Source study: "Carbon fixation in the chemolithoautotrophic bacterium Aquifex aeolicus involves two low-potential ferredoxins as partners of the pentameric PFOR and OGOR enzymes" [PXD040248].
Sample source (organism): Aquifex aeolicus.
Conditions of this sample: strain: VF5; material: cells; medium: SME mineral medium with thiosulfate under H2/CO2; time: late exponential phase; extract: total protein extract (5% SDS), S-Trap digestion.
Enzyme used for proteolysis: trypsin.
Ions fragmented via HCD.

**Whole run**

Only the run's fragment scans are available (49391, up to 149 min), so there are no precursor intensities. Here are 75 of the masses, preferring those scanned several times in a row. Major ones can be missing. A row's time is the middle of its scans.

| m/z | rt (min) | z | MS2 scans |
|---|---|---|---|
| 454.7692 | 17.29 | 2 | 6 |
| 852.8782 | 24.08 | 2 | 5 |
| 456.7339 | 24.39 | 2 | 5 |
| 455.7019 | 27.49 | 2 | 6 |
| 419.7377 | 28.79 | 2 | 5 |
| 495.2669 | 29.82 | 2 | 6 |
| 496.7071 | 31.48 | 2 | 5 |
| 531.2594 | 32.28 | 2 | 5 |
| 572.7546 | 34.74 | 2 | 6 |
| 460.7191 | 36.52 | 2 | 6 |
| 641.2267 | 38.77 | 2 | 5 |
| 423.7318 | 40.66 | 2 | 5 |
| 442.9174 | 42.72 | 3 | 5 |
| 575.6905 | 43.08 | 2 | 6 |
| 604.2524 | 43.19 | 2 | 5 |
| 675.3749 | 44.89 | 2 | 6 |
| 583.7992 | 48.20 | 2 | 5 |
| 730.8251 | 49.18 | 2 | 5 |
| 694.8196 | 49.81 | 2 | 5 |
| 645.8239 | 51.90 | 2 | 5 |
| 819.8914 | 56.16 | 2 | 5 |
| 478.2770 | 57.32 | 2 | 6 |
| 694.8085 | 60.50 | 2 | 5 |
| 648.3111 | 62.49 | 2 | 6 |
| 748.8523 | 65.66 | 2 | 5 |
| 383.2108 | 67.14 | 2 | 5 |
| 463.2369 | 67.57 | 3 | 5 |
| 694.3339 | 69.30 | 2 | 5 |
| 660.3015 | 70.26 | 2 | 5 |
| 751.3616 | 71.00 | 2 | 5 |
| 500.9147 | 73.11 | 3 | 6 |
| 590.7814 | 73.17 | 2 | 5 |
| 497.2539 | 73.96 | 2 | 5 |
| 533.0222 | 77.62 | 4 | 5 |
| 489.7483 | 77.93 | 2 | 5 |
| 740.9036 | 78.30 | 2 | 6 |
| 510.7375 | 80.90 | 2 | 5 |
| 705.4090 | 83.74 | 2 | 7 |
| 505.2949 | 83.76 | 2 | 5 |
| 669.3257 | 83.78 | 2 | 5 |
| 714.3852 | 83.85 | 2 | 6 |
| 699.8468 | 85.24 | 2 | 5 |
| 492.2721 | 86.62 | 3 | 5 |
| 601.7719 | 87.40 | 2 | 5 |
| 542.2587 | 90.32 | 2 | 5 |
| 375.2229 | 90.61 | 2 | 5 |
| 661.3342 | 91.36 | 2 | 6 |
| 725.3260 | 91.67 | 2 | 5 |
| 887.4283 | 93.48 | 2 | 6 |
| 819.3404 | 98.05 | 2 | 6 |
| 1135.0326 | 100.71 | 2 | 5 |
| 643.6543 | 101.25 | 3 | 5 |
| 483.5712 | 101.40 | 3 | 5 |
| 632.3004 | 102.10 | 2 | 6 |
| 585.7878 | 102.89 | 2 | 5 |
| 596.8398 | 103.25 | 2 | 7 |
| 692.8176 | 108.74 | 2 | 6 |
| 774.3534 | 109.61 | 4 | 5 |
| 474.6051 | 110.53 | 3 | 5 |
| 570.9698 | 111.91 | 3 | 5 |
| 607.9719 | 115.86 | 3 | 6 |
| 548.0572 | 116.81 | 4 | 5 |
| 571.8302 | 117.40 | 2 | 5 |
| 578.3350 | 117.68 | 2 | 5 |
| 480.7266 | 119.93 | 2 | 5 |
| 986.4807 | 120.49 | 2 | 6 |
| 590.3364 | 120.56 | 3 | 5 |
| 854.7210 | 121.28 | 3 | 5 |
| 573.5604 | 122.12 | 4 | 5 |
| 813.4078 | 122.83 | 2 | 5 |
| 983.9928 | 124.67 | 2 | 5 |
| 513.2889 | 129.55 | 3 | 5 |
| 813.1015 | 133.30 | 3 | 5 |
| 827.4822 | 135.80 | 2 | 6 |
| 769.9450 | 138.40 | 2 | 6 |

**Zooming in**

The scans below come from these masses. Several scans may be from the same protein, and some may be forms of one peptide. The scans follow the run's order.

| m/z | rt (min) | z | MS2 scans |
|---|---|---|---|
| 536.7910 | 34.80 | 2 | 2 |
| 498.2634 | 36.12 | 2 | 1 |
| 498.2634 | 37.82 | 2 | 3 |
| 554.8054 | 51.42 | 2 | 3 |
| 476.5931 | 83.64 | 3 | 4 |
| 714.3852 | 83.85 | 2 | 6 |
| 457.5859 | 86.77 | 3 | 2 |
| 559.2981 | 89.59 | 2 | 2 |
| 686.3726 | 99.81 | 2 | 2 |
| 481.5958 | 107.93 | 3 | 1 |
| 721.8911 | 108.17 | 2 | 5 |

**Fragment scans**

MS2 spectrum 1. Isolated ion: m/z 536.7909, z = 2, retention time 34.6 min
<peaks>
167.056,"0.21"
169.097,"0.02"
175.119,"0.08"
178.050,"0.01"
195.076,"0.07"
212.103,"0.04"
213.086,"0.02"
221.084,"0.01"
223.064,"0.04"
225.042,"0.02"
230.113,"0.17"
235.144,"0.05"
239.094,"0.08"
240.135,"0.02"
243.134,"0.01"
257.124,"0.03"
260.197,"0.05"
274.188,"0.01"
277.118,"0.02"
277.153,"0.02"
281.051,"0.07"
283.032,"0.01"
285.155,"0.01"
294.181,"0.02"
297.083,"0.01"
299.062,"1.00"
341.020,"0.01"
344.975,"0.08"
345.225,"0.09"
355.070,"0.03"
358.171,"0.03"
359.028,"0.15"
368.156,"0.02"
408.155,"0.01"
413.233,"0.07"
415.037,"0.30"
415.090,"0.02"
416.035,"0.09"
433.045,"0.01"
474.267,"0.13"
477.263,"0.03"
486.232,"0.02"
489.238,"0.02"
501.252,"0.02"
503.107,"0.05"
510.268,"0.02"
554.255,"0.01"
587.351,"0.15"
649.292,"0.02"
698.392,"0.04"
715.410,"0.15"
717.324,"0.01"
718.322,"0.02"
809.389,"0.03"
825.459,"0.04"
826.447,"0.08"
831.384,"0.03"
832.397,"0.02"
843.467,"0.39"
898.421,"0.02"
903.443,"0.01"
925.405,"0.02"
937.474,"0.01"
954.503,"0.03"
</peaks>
Possible sequences: {"TQQQIEAVR": 0.99}
Source protein: Large ribosomal subunit protein uL16 (rplP, O66438)
Fragment matches: {"175.12": "y1", "212.10": "b2-18", "213.09": "b2-17", "230.11": "b2", "274.19": "y2", "294.18": "y5^2", "345.23": "y3", "358.17": "b3", "413.23": "y7-18^2", "474.27": "y4", "477.26": "y8-18^2", "486.23": "b4", "587.35": "y5", "715.41": "y6", "825.46": "y7-18", "826.45": "y7-17", "843.47": "y7", "954.50": "y8-17"}

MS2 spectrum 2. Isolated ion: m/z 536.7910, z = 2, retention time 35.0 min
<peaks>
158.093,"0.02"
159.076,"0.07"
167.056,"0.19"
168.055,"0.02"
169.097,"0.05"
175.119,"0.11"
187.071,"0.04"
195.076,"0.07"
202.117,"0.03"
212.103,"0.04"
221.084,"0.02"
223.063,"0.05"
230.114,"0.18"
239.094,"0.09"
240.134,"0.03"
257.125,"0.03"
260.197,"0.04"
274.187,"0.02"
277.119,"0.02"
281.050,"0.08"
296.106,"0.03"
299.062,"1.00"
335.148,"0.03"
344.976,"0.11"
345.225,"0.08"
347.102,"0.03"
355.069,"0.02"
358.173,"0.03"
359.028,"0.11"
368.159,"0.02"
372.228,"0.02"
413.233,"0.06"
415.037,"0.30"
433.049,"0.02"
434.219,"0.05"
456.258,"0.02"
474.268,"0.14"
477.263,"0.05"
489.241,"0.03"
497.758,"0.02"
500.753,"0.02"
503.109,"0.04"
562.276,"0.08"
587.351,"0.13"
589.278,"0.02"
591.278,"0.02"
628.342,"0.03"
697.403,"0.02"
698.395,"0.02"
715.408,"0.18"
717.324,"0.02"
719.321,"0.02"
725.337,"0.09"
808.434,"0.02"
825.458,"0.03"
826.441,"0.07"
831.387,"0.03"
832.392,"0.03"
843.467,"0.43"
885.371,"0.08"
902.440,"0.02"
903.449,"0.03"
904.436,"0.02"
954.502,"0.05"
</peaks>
The same precursor as scan 1 and at about the same time. Shared peaks include that scan's b3, y1, y2, y3, y4, y5, y6 and y7.
Possible sequences: {"TQQQIEAVR": 0.99}
Source protein: Large ribosomal subunit protein uL16 (rplP, O66438)
Fragment matches: {"158.09": "y1-17", "175.12": "y1", "202.12": "a2", "212.10": "b2-18", "230.11": "b2", "274.19": "y2", "345.23": "y3", "358.17": "b3", "413.23": "y7-18^2", "456.26": "y4-18", "474.27": "y4", "477.26": "y8-18^2", "587.35": "y5", "697.40": "y6-18", "715.41": "y6", "825.46": "y7-18", "826.44": "y7-17", "843.47": "y7", "954.50": "y8-17"}

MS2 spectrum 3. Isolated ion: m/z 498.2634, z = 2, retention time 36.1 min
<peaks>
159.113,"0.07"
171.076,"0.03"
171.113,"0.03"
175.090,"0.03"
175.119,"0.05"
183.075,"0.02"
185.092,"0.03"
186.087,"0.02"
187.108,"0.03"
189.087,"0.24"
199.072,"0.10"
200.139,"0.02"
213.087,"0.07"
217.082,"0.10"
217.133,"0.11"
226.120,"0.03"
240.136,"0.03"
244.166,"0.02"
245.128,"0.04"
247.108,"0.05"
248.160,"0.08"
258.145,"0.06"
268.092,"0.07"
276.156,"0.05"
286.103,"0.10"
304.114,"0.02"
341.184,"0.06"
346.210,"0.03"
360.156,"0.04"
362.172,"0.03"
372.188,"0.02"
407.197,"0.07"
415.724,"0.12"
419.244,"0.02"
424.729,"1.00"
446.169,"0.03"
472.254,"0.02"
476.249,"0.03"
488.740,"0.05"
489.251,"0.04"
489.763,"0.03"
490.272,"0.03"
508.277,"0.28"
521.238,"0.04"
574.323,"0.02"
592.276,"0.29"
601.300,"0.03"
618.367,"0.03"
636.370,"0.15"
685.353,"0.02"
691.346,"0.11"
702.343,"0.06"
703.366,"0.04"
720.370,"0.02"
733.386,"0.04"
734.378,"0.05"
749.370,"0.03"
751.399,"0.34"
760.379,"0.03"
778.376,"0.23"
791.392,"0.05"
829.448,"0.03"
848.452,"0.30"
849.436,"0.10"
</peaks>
Possible sequences: {"FPDKPYTK": 0.99}
Source protein: Large ribosomal subunit protein uL16 (rplP, O66438)
Fragment matches: {"185.09": "internal PD-28", "213.09": "internal PD", "217.13": "a2", "245.13": "b2", "248.16": "y2", "341.18": "internal PDK", "360.16": "b3", "362.17": "internal PYT", "415.72": "y7-18^2", "424.73": "y7^2", "508.28": "y4", "601.30": "internal PDKPY", "618.37": "y5-18", "636.37": "y5", "702.34": "internal PDKPYT", "733.39": "y6-18", "734.38": "y6-17", "751.40": "y6", "848.45": "y7"}

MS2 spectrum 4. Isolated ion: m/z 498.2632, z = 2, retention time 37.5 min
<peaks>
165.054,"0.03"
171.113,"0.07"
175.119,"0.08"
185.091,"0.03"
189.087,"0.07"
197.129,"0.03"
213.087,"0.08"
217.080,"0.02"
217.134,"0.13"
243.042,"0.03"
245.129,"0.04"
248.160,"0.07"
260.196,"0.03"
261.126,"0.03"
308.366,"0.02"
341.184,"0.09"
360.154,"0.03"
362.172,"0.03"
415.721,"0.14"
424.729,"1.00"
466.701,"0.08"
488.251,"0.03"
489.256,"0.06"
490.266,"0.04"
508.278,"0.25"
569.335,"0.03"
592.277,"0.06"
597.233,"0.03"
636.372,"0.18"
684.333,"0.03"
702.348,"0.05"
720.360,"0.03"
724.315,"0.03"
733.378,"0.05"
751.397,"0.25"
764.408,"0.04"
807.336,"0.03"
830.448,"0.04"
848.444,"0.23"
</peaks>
Same precursor as scan 3. Shared peaks include scan 3's b2, b3, y2, y4, y5, y6, y7 and y7^2.
Possible sequences: {"FPDKPYTK": 0.99}
Source protein: Large ribosomal subunit protein uL16 (rplP, O66438)
Fragment matches: {"185.09": "internal PD-28", "213.09": "internal PD", "217.13": "a2", "245.13": "b2", "248.16": "y2", "261.13": "internal PY", "341.18": "internal PDK", "360.15": "b3", "362.17": "internal PYT", "415.72": "y7-18^2", "424.73": "y7^2", "488.25": "b4", "489.26": "p-18^2", "490.27": "y4-18", "508.28": "y4", "636.37": "y5", "702.35": "internal PDKPYT", "733.38": "y6-18", "751.40": "y6", "830.45": "y7-18", "848.44": "y7"}

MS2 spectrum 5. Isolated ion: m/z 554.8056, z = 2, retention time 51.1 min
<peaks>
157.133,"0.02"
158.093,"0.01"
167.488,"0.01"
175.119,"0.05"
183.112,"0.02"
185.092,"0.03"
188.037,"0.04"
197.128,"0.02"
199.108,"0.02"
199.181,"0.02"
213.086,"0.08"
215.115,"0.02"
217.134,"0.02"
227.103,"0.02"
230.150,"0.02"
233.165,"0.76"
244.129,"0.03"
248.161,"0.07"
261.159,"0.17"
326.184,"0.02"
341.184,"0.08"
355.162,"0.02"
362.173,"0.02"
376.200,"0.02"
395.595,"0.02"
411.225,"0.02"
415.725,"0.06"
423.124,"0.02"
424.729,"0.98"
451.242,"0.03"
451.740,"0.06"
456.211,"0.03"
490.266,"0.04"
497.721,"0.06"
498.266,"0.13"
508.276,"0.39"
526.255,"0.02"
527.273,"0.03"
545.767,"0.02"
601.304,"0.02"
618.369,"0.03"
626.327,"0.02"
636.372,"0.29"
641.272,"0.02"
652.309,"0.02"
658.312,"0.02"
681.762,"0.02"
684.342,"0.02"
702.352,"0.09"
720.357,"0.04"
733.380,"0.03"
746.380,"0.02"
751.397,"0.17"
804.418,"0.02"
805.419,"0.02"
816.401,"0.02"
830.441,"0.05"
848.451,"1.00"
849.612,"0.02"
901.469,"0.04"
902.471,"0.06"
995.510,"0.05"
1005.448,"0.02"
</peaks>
Relative to scan 3, the neutral mass is about 113.08 Da heavier. Recurring here: scan 3's y2, y4, y5, y6, y7 and y7^2.
Possible sequences: {"IFPDKPYTK": 0.99}
Source protein: Large ribosomal subunit protein uL16 (rplP, O66438)
Fragment matches: {"185.09": "internal PD-28", "213.09": "internal PD", "230.15": "y2-18", "233.17": "a2", "244.13": "internal DK", "248.16": "y2", "261.16": "b2", "341.18": "b6-17^2", "362.17": "internal PYT", "376.20": "y6^2", "411.23": "y3", "415.73": "y7-18^2", "424.73": "y7^2", "490.27": "y4-18", "498.27": "y8^2", "508.28": "y4", "618.37": "y5-18", "636.37": "y5", "733.38": "y6-18", "751.40": "y6", "830.44": "y7-18", "848.45": "y7", "995.51": "y8"}

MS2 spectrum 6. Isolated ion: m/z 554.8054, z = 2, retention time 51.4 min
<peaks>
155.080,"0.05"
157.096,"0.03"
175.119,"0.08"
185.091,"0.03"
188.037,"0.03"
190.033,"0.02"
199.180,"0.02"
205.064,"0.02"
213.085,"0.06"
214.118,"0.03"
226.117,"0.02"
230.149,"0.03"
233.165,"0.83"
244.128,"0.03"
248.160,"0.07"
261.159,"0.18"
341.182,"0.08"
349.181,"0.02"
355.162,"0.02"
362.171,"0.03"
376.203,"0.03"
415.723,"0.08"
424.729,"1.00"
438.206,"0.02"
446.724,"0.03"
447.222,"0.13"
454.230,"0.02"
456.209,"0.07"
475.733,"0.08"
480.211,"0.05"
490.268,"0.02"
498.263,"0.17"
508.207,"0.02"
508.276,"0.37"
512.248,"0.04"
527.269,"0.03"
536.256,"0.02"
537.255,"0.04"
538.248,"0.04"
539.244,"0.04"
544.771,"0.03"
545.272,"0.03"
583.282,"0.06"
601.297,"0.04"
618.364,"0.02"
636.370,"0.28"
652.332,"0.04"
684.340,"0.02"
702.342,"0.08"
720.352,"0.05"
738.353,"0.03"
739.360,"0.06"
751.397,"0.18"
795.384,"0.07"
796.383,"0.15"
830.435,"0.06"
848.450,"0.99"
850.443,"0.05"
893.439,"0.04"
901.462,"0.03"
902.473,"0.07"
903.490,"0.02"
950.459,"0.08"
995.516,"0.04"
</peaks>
The same precursor as scan 5 and at about the same time. The peaks in common include that scan's y4, y5, y6, y6^2, y7, y7^2, y8 and y8^2.
Possible sequences: {"IFPDKPYTK": 0.99}
Source protein: Large ribosomal subunit protein uL16 (rplP, O66438)
Fragment matches: {"185.09": "internal PD-28", "213.09": "internal PD", "230.15": "y2-18", "233.17": "a2", "244.13": "internal DK", "248.16": "y2", "261.16": "b2", "341.18": "b6-17^2", "362.17": "internal PYT", "376.20": "y6^2", "415.72": "y7-18^2", "424.73": "y7^2", "490.27": "y4-18", "498.26": "y8^2", "508.28": "y4", "601.30": "internal PDKPY", "618.36": "y5-18", "636.37": "y5", "702.34": "internal PDKPYT", "751.40": "y6", "830.44": "y7-18", "848.45": "y7", "995.52": "y8"}

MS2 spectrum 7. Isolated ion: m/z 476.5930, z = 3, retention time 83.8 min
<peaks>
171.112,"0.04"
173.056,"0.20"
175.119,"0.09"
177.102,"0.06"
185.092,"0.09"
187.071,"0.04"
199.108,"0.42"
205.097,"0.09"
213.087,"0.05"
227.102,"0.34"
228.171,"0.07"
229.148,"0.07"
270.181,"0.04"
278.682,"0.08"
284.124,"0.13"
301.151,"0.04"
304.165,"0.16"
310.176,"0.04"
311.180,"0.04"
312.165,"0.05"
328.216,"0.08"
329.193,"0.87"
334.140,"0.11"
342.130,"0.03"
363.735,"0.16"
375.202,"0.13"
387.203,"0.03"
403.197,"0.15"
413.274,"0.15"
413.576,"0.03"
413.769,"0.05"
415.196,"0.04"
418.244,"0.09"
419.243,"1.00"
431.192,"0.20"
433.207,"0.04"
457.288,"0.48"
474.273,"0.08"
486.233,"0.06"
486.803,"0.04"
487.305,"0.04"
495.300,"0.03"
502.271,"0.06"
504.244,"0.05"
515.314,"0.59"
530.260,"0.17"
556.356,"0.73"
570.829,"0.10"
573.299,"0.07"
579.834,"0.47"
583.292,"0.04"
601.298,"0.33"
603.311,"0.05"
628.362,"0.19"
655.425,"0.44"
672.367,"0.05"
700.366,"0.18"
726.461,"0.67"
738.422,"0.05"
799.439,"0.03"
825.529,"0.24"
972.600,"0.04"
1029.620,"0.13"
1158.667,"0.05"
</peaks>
Possible sequences: {"GDPEGFVAVVKPGR": 0.99}
Source protein: Large ribosomal subunit protein uL16 (rplP, O66438)
Fragment matches: {"171.11": "internal VA", "173.06": "b2", "175.12": "y1", "177.10": "internal GF-28", "185.09": "internal DP-28", "187.07": "internal EG", "199.11": "internal PE-28", "205.10": "internal GF", "213.09": "internal DP", "227.10": "internal PE", "228.17": "internal VK", "229.15": "y4^2", "270.18": "internal VAV", "278.68": "y5^2", "284.12": "internal PEG", "304.17": "internal GFV", "311.18": "y3-18", "312.17": "y3-17", "328.22": "y6^2", "329.19": "y3", "334.14": "internal EGF", "342.13": "internal DPE", "363.74": "y7^2", "375.20": "internal GFVA", "419.24": "y12^3", "431.19": "internal PEGF", "433.21": "internal EGFV", "457.29": "y4", "486.80": "y9^2", "487.31": "y9^2 isotope", "515.31": "y10^2", "530.26": "internal PEGFV", "556.36": "y5", "570.83": "y11-18^2", "579.83": "y11^2", "601.30": "internal PEGFVA", "628.36": "y12^2", "655.43": "y6", "726.46": "y7", "825.53": "y8", "972.60": "y9", "1029.62": "y10", "1158.67": "y11"}

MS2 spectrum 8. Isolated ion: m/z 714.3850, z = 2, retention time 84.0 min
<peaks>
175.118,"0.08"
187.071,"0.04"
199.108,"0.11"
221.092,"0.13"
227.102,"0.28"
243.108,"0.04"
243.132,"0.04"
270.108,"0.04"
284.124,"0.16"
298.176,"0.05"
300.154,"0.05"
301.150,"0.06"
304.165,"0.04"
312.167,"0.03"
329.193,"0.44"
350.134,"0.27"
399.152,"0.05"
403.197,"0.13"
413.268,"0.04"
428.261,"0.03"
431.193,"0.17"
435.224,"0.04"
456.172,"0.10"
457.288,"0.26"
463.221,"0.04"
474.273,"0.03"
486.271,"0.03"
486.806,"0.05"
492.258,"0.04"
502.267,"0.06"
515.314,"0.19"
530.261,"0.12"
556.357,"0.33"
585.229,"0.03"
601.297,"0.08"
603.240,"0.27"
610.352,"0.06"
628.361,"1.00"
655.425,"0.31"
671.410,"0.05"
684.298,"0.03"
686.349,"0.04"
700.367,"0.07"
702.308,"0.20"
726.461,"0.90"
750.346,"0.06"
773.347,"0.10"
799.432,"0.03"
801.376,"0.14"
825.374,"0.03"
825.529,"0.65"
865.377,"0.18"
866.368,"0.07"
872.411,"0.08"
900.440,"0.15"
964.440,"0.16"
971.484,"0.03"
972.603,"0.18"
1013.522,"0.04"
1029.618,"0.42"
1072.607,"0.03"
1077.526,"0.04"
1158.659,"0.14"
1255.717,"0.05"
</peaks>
Same neutral mass as scan 7, at another charge and at about the same time. The peaks in common include that scan's y7, y8, y9, y9^2, y10, y10^2, y11 and y12^2.
Possible sequences: {"GDPEGFVAVVKPGR": 0.99}
Source protein: Large ribosomal subunit protein uL16 (rplP, O66438)
Fragment matches: {"175.12": "y1", "187.07": "internal EG", "199.11": "internal PE-28", "227.10": "internal PE", "270.11": "b3", "284.12": "internal PEG", "304.17": "internal GFV", "312.17": "y3-17", "329.19": "y3", "399.15": "b4", "413.27": "y8^2", "431.19": "internal PEGF", "456.17": "b5", "457.29": "y4", "486.81": "y9^2", "515.31": "y10^2", "530.26": "internal PEGFV", "556.36": "y5", "585.23": "b6-18", "601.30": "internal PEGFVA", "603.24": "b6", "628.36": "y12^2", "655.43": "y6", "684.30": "b7-18", "702.31": "b7", "726.46": "y7", "773.35": "b8", "825.53": "y8", "872.41": "b9", "971.48": "b10", "972.60": "y9", "1029.62": "y10", "1158.66": "y11", "1255.72": "y12"}

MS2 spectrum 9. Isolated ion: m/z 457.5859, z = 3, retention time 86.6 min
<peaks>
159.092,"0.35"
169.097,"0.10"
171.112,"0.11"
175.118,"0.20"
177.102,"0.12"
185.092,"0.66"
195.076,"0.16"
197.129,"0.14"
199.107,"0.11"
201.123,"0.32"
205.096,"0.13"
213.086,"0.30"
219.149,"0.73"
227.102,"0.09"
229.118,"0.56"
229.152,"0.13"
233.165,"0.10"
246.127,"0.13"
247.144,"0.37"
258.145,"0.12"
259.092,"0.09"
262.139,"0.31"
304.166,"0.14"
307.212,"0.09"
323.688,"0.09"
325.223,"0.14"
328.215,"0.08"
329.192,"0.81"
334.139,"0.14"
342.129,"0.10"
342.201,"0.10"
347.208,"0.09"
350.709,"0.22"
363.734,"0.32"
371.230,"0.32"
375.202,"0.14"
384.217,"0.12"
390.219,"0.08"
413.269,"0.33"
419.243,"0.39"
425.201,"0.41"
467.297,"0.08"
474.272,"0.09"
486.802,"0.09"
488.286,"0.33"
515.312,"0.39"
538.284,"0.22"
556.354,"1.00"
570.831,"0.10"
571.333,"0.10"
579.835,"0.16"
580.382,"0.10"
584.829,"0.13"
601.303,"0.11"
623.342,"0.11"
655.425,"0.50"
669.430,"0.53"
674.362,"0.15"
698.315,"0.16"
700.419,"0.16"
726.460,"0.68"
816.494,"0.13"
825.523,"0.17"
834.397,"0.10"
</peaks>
Against scan 8, this peptide measures about 57.02 Da lighter. The peaks in common include that scan's y3, y5, y6, y7, y8, y8^2, y9^2 and y10^2. Moved by the same mass: that scan's b3 to 213.09 (b2 here), b4 to 342.13 (b3 here).
Possible sequences: {"DPEGFVAVVKPGR": 0.99}
Source protein: Large ribosomal subunit protein uL16 (rplP, O66438)
Fragment matches: {"171.11": "internal VA", "175.12": "y1", "177.10": "internal GF-28", "185.09": "a2", "195.08": "b2-18", "199.11": "internal PE-28", "205.10": "internal GF", "213.09": "b2", "219.15": "internal FV-28", "227.10": "internal PE", "247.14": "internal FV", "304.17": "internal GFV", "325.22": "internal VKP", "328.22": "y6^2", "329.19": "y3", "334.14": "internal EGF", "342.13": "b3", "363.73": "y7^2", "375.20": "internal GFVA", "413.27": "y8^2", "419.24": "y12^3", "486.80": "y9^2", "515.31": "y10^2", "556.35": "y5", "570.83": "y11-18^2", "571.33": "y11-18^2 isotope", "579.84": "y11^2", "655.43": "y6", "698.32": "b7-18", "726.46": "y7", "825.52": "y8"}

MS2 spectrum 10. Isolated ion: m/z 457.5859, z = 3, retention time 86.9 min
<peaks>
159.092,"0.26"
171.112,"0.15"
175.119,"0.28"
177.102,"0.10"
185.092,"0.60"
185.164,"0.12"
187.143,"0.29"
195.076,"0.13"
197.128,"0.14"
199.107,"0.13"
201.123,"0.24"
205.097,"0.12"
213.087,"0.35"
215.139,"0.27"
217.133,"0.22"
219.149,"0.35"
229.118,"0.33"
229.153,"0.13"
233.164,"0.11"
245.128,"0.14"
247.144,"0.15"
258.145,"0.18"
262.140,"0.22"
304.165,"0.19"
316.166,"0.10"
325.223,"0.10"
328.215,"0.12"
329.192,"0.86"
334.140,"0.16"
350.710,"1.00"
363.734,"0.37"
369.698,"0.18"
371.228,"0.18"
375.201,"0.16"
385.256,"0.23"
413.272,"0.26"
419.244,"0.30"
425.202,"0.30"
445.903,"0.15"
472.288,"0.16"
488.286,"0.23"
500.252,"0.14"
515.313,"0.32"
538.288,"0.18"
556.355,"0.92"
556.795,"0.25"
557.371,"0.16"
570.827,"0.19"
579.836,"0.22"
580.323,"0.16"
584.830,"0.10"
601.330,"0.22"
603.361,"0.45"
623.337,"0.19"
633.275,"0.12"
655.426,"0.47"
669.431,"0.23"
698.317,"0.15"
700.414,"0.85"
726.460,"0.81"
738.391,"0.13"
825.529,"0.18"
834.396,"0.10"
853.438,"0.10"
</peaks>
The same precursor as scan 9 and at about the same time. Shared peaks include that scan's y6^2, y7, y7^2, y8, y8^2, y10^2, y11^2 and y12^3.
Possible sequences: {"DPEGFVAVVKPGR": 0.99}
Source protein: Large ribosomal subunit protein uL16 (rplP, O66438)
Fragment matches: {"175.12": "y1", "185.09": "a2", "195.08": "b2-18", "213.09": "b2", "304.17": "internal GFV", "325.22": "internal VKP", "328.22": "y6^2", "329.19": "y3", "334.14": "internal EGF", "363.73": "y7^2", "375.20": "internal GFVA", "413.27": "y8^2", "419.24": "y12^3", "515.31": "y10^2", "556.36": "y5", "570.83": "y11-18^2", "579.84": "y11^2", "655.43": "y6", "698.32": "b7-18", "726.46": "y7", "825.53": "y8"}

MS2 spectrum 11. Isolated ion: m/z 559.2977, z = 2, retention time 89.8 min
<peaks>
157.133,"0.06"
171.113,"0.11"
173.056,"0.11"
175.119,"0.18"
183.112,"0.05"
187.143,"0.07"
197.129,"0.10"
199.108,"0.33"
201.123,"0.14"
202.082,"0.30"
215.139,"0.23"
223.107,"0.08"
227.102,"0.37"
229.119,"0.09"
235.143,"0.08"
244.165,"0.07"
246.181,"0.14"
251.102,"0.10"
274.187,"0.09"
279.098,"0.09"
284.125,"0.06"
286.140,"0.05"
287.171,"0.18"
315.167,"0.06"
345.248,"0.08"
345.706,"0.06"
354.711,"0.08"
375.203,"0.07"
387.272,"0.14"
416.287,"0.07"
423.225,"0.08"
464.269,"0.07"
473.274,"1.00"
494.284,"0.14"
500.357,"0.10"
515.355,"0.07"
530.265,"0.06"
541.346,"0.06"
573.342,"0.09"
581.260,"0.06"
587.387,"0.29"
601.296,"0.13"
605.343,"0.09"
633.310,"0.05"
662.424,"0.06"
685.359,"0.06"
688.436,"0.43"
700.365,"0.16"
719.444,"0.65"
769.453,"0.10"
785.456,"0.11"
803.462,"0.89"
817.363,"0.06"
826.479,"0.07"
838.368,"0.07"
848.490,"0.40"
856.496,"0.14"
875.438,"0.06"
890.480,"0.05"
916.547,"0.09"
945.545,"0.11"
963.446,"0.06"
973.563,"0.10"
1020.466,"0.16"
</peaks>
Compared with scan 8, this peptide measures about 310.17 Da lighter. Moved by the same mass: scan 8's y5 to 246.18 (y2 here), y6 to 345.25 (y3 here), y7 to 416.29 (y4 here), y8 to 515.36 (y5 here), y9 to 662.42 (y6 here).
Possible sequences: {"GDPEGFVAVVK": 0.99}
Source protein: Large ribosomal subunit protein uL16 (rplP, O66438)
Fragment matches: {"173.06": "b2", "246.18": "y2", "284.13": "internal PEG", "345.25": "y3", "375.20": "internal GFVA", "416.29": "y4", "464.27": "y9-18^2", "473.27": "y9^2", "515.36": "y5", "530.27": "internal PEGFV", "601.30": "internal PEGFVA", "662.42": "y6", "719.44": "y7", "848.49": "y8", "945.55": "y9"}

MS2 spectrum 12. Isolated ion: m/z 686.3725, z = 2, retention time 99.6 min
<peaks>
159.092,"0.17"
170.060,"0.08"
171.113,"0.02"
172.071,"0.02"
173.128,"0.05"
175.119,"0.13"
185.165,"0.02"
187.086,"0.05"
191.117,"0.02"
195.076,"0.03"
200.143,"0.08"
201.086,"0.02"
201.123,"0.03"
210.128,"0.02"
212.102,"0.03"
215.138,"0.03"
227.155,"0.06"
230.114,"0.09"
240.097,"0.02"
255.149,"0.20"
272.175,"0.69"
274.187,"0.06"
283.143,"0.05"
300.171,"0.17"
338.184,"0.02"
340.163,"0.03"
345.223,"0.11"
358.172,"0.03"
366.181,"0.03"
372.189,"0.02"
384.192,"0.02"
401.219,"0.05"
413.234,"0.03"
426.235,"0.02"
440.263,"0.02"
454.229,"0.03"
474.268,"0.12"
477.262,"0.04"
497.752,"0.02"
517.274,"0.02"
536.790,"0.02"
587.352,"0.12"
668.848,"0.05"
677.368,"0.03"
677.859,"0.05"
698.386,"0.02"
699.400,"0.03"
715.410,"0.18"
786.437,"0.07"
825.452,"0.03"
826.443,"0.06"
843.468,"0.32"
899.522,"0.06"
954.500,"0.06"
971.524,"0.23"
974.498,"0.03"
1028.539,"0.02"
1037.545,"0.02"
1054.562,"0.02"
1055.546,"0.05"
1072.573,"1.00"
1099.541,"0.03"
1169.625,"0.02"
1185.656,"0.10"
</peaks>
Against scan 2, this peptide measures about 299.16 Da heavier. The peaks in common include that scan's y1, y2, y3, y4, y5, y6 and y7.
Possible sequences: {"WITQQQIEAVR": 0.99}
Source protein: Large ribosomal subunit protein uL16 (rplP, O66438)
Fragment matches: {"159.09": "W immonium", "171.11": "internal AV", "175.12": "y1", "201.09": "internal EA", "212.10": "internal TQ-18", "215.14": "internal IT", "230.11": "internal TQ", "272.18": "a2", "274.19": "y2", "300.17": "b2", "340.16": "internal TQQ-18", "345.22": "y3", "358.17": "internal TQQ", "401.22": "b3", "413.23": "y7-18^2", "474.27": "y4", "477.26": "y8-18^2", "536.79": "y9^2", "587.35": "y5", "677.37": "p-18^2", "677.86": "p-17^2", "698.39": "y6-17", "715.41": "y6", "825.45": "y7-18", "826.44": "y7-17", "843.47": "y7", "954.50": "y8-17", "971.52": "y8", "1054.56": "y9-18", "1055.55": "y9-17", "1072.57": "y9", "1185.66": "y10"}

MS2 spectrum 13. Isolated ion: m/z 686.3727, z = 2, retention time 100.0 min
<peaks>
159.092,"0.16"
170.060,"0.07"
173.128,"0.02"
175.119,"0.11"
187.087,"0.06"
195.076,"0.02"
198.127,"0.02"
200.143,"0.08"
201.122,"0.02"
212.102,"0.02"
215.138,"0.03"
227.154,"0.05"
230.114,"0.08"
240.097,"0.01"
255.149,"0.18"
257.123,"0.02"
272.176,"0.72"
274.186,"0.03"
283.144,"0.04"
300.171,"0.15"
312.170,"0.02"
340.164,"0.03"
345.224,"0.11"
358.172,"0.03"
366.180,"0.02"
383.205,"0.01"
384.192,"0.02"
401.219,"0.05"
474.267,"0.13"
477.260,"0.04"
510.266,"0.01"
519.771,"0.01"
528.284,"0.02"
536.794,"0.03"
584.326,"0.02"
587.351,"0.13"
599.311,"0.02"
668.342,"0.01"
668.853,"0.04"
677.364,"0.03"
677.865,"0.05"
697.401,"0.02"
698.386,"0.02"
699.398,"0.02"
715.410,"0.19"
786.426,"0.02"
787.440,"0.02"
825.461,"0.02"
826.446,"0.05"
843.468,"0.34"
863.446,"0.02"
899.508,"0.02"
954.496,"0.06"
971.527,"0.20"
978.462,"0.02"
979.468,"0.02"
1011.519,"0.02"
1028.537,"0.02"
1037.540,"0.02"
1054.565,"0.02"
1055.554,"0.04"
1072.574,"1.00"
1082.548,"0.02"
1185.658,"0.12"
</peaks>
The same precursor as scan 12 and at about the same time. The peaks in common include scan 12's y4, y5, y6, y7, y8, y9, y9^2 and y10.
Possible sequences: {"WITQQQIEAVR": 0.99}
Source protein: Large ribosomal subunit protein uL16 (rplP, O66438)
Fragment matches: {"159.09": "W immonium", "175.12": "y1", "212.10": "internal TQ-18", "215.14": "internal IT", "230.11": "internal TQ", "257.12": "internal QQ", "272.18": "a2", "274.19": "y2", "300.17": "b2", "340.16": "internal TQQ-18", "345.22": "y3", "358.17": "internal TQQ", "383.21": "b3-18", "401.22": "b3", "474.27": "y4", "477.26": "y8-18^2", "536.79": "y9^2", "584.33": "y10-18^2", "587.35": "y5", "677.36": "p-18^2", "677.87": "p-17^2", "697.40": "y6-18", "698.39": "y6-17", "715.41": "y6", "825.46": "y7-18", "826.45": "y7-17", "843.47": "y7", "954.50": "y8-17", "971.53": "y8", "1054.57": "y9-18", "1055.55": "y9-17", "1072.57": "y9", "1185.66": "y10"}

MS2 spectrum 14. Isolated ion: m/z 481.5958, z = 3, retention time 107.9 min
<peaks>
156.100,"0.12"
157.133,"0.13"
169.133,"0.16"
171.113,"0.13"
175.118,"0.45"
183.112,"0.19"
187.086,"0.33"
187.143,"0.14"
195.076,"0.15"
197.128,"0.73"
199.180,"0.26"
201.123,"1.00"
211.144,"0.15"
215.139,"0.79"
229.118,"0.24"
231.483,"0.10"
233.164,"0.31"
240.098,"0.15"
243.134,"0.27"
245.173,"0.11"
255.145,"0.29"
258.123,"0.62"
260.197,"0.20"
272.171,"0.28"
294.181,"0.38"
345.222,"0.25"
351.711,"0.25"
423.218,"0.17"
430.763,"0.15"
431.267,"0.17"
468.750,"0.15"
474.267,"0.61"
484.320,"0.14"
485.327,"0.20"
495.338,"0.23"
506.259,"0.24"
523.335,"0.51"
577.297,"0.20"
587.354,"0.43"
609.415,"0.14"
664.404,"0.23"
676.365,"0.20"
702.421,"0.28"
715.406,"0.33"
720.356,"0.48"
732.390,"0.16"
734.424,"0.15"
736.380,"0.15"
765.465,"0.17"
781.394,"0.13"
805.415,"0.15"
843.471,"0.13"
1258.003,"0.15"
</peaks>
Compared with scan 13, this peptide measures about 71.03 Da heavier. The peaks in common include scan 13's y1, y3, y4, y5, y6 and y7.
Possible sequences: {"AWITQQQIEAVR": 0.99}
Source protein: Large ribosomal subunit protein uL16 (rplP, O66438)
Fragment matches: {"175.12": "y1", "258.12": "b2", "294.18": "y5^2", "345.22": "y3", "474.27": "y4", "587.35": "y5", "715.41": "y6", "843.47": "y7"}

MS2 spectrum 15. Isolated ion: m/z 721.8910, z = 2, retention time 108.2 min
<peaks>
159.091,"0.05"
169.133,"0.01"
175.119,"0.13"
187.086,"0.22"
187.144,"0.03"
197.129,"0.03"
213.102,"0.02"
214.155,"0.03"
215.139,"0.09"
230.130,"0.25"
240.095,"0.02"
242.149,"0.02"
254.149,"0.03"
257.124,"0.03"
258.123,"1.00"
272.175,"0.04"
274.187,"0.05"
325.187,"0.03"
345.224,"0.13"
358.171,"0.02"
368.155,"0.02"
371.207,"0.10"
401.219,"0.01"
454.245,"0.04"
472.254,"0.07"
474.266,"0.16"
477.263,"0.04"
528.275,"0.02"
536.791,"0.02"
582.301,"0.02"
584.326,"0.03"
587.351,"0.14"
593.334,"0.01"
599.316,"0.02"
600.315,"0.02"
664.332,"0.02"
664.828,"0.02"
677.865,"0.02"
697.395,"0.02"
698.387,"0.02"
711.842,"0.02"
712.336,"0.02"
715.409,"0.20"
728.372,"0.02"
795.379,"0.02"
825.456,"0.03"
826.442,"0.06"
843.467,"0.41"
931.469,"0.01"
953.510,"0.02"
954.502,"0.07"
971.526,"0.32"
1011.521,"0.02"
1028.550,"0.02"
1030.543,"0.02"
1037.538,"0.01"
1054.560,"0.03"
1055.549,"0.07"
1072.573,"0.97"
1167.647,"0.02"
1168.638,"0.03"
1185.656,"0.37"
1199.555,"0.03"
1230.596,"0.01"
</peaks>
The same neutral mass as scan 14, in a different charge state and at about the same time. Recurring here: that scan's b2, y1, y3, y4, y5, y6 and y7.
Possible sequences: {"AWITQQQIEAVR": 0.99}
Source protein: Large ribosomal subunit protein uL16 (rplP, O66438)
Fragment matches: {"159.09": "W immonium", "175.12": "y1", "187.14": "internal IT-28", "197.13": "internal IT-18", "214.16": "internal QI-28", "215.14": "internal IT", "230.13": "a2", "242.15": "internal QI", "257.12": "internal QQ", "258.12": "b2", "274.19": "y2", "345.22": "y3", "358.17": "internal TQQ", "371.21": "b3", "401.22": "internal WIT", "454.25": "b4-18", "472.25": "b4", "474.27": "y4", "477.26": "y8-18^2", "528.28": "y9-17^2", "536.79": "y9^2", "582.30": "b5-18", "584.33": "y10-18^2", "587.35": "y5", "593.33": "y10^2", "600.32": "b5", "677.87": "y11-17^2", "697.40": "y6-18", "698.39": "y6-17", "715.41": "y6", "728.37": "b6", "825.46": "y7-18", "826.44": "y7-17", "843.47": "y7", "953.51": "y8-18", "954.50": "y8-17", "971.53": "y8", "1054.56": "y9-18", "1055.55": "y9-17", "1072.57": "y9", "1167.65": "y10-18", "1168.64": "y10-17", "1185.66": "y10"}

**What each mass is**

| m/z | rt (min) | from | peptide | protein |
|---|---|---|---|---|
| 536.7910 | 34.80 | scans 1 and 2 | TQQQIEAVR | rplP |
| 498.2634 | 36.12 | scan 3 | FPDKPYTK | rplP |
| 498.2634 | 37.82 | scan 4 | FPDKPYTK | rplP |
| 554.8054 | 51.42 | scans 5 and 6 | IFPDKPYTK | rplP |
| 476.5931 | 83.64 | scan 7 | GDPEGFVAVVKPGR | rplP |
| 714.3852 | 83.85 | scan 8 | GDPEGFVAVVKPGR | rplP |
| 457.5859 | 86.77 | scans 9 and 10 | DPEGFVAVVKPGR | rplP |
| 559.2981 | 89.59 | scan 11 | GDPEGFVAVVK | rplP |
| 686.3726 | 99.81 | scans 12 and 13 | WITQQQIEAVR | rplP |
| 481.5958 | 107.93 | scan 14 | AWITQQQIEAVR | rplP |
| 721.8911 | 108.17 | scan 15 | AWITQQQIEAVR | rplP |

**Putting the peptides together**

- Scans 1, 2, 3, 4, 5, 6, 7, 8, 9, 10, 11, 12, 13, 14 and 15: 8 peptides of Large ribosomal subunit protein uL16 (rplP, O66438). These scans cover residues 41-52, 69-77 and 89-102 of its 142 residues.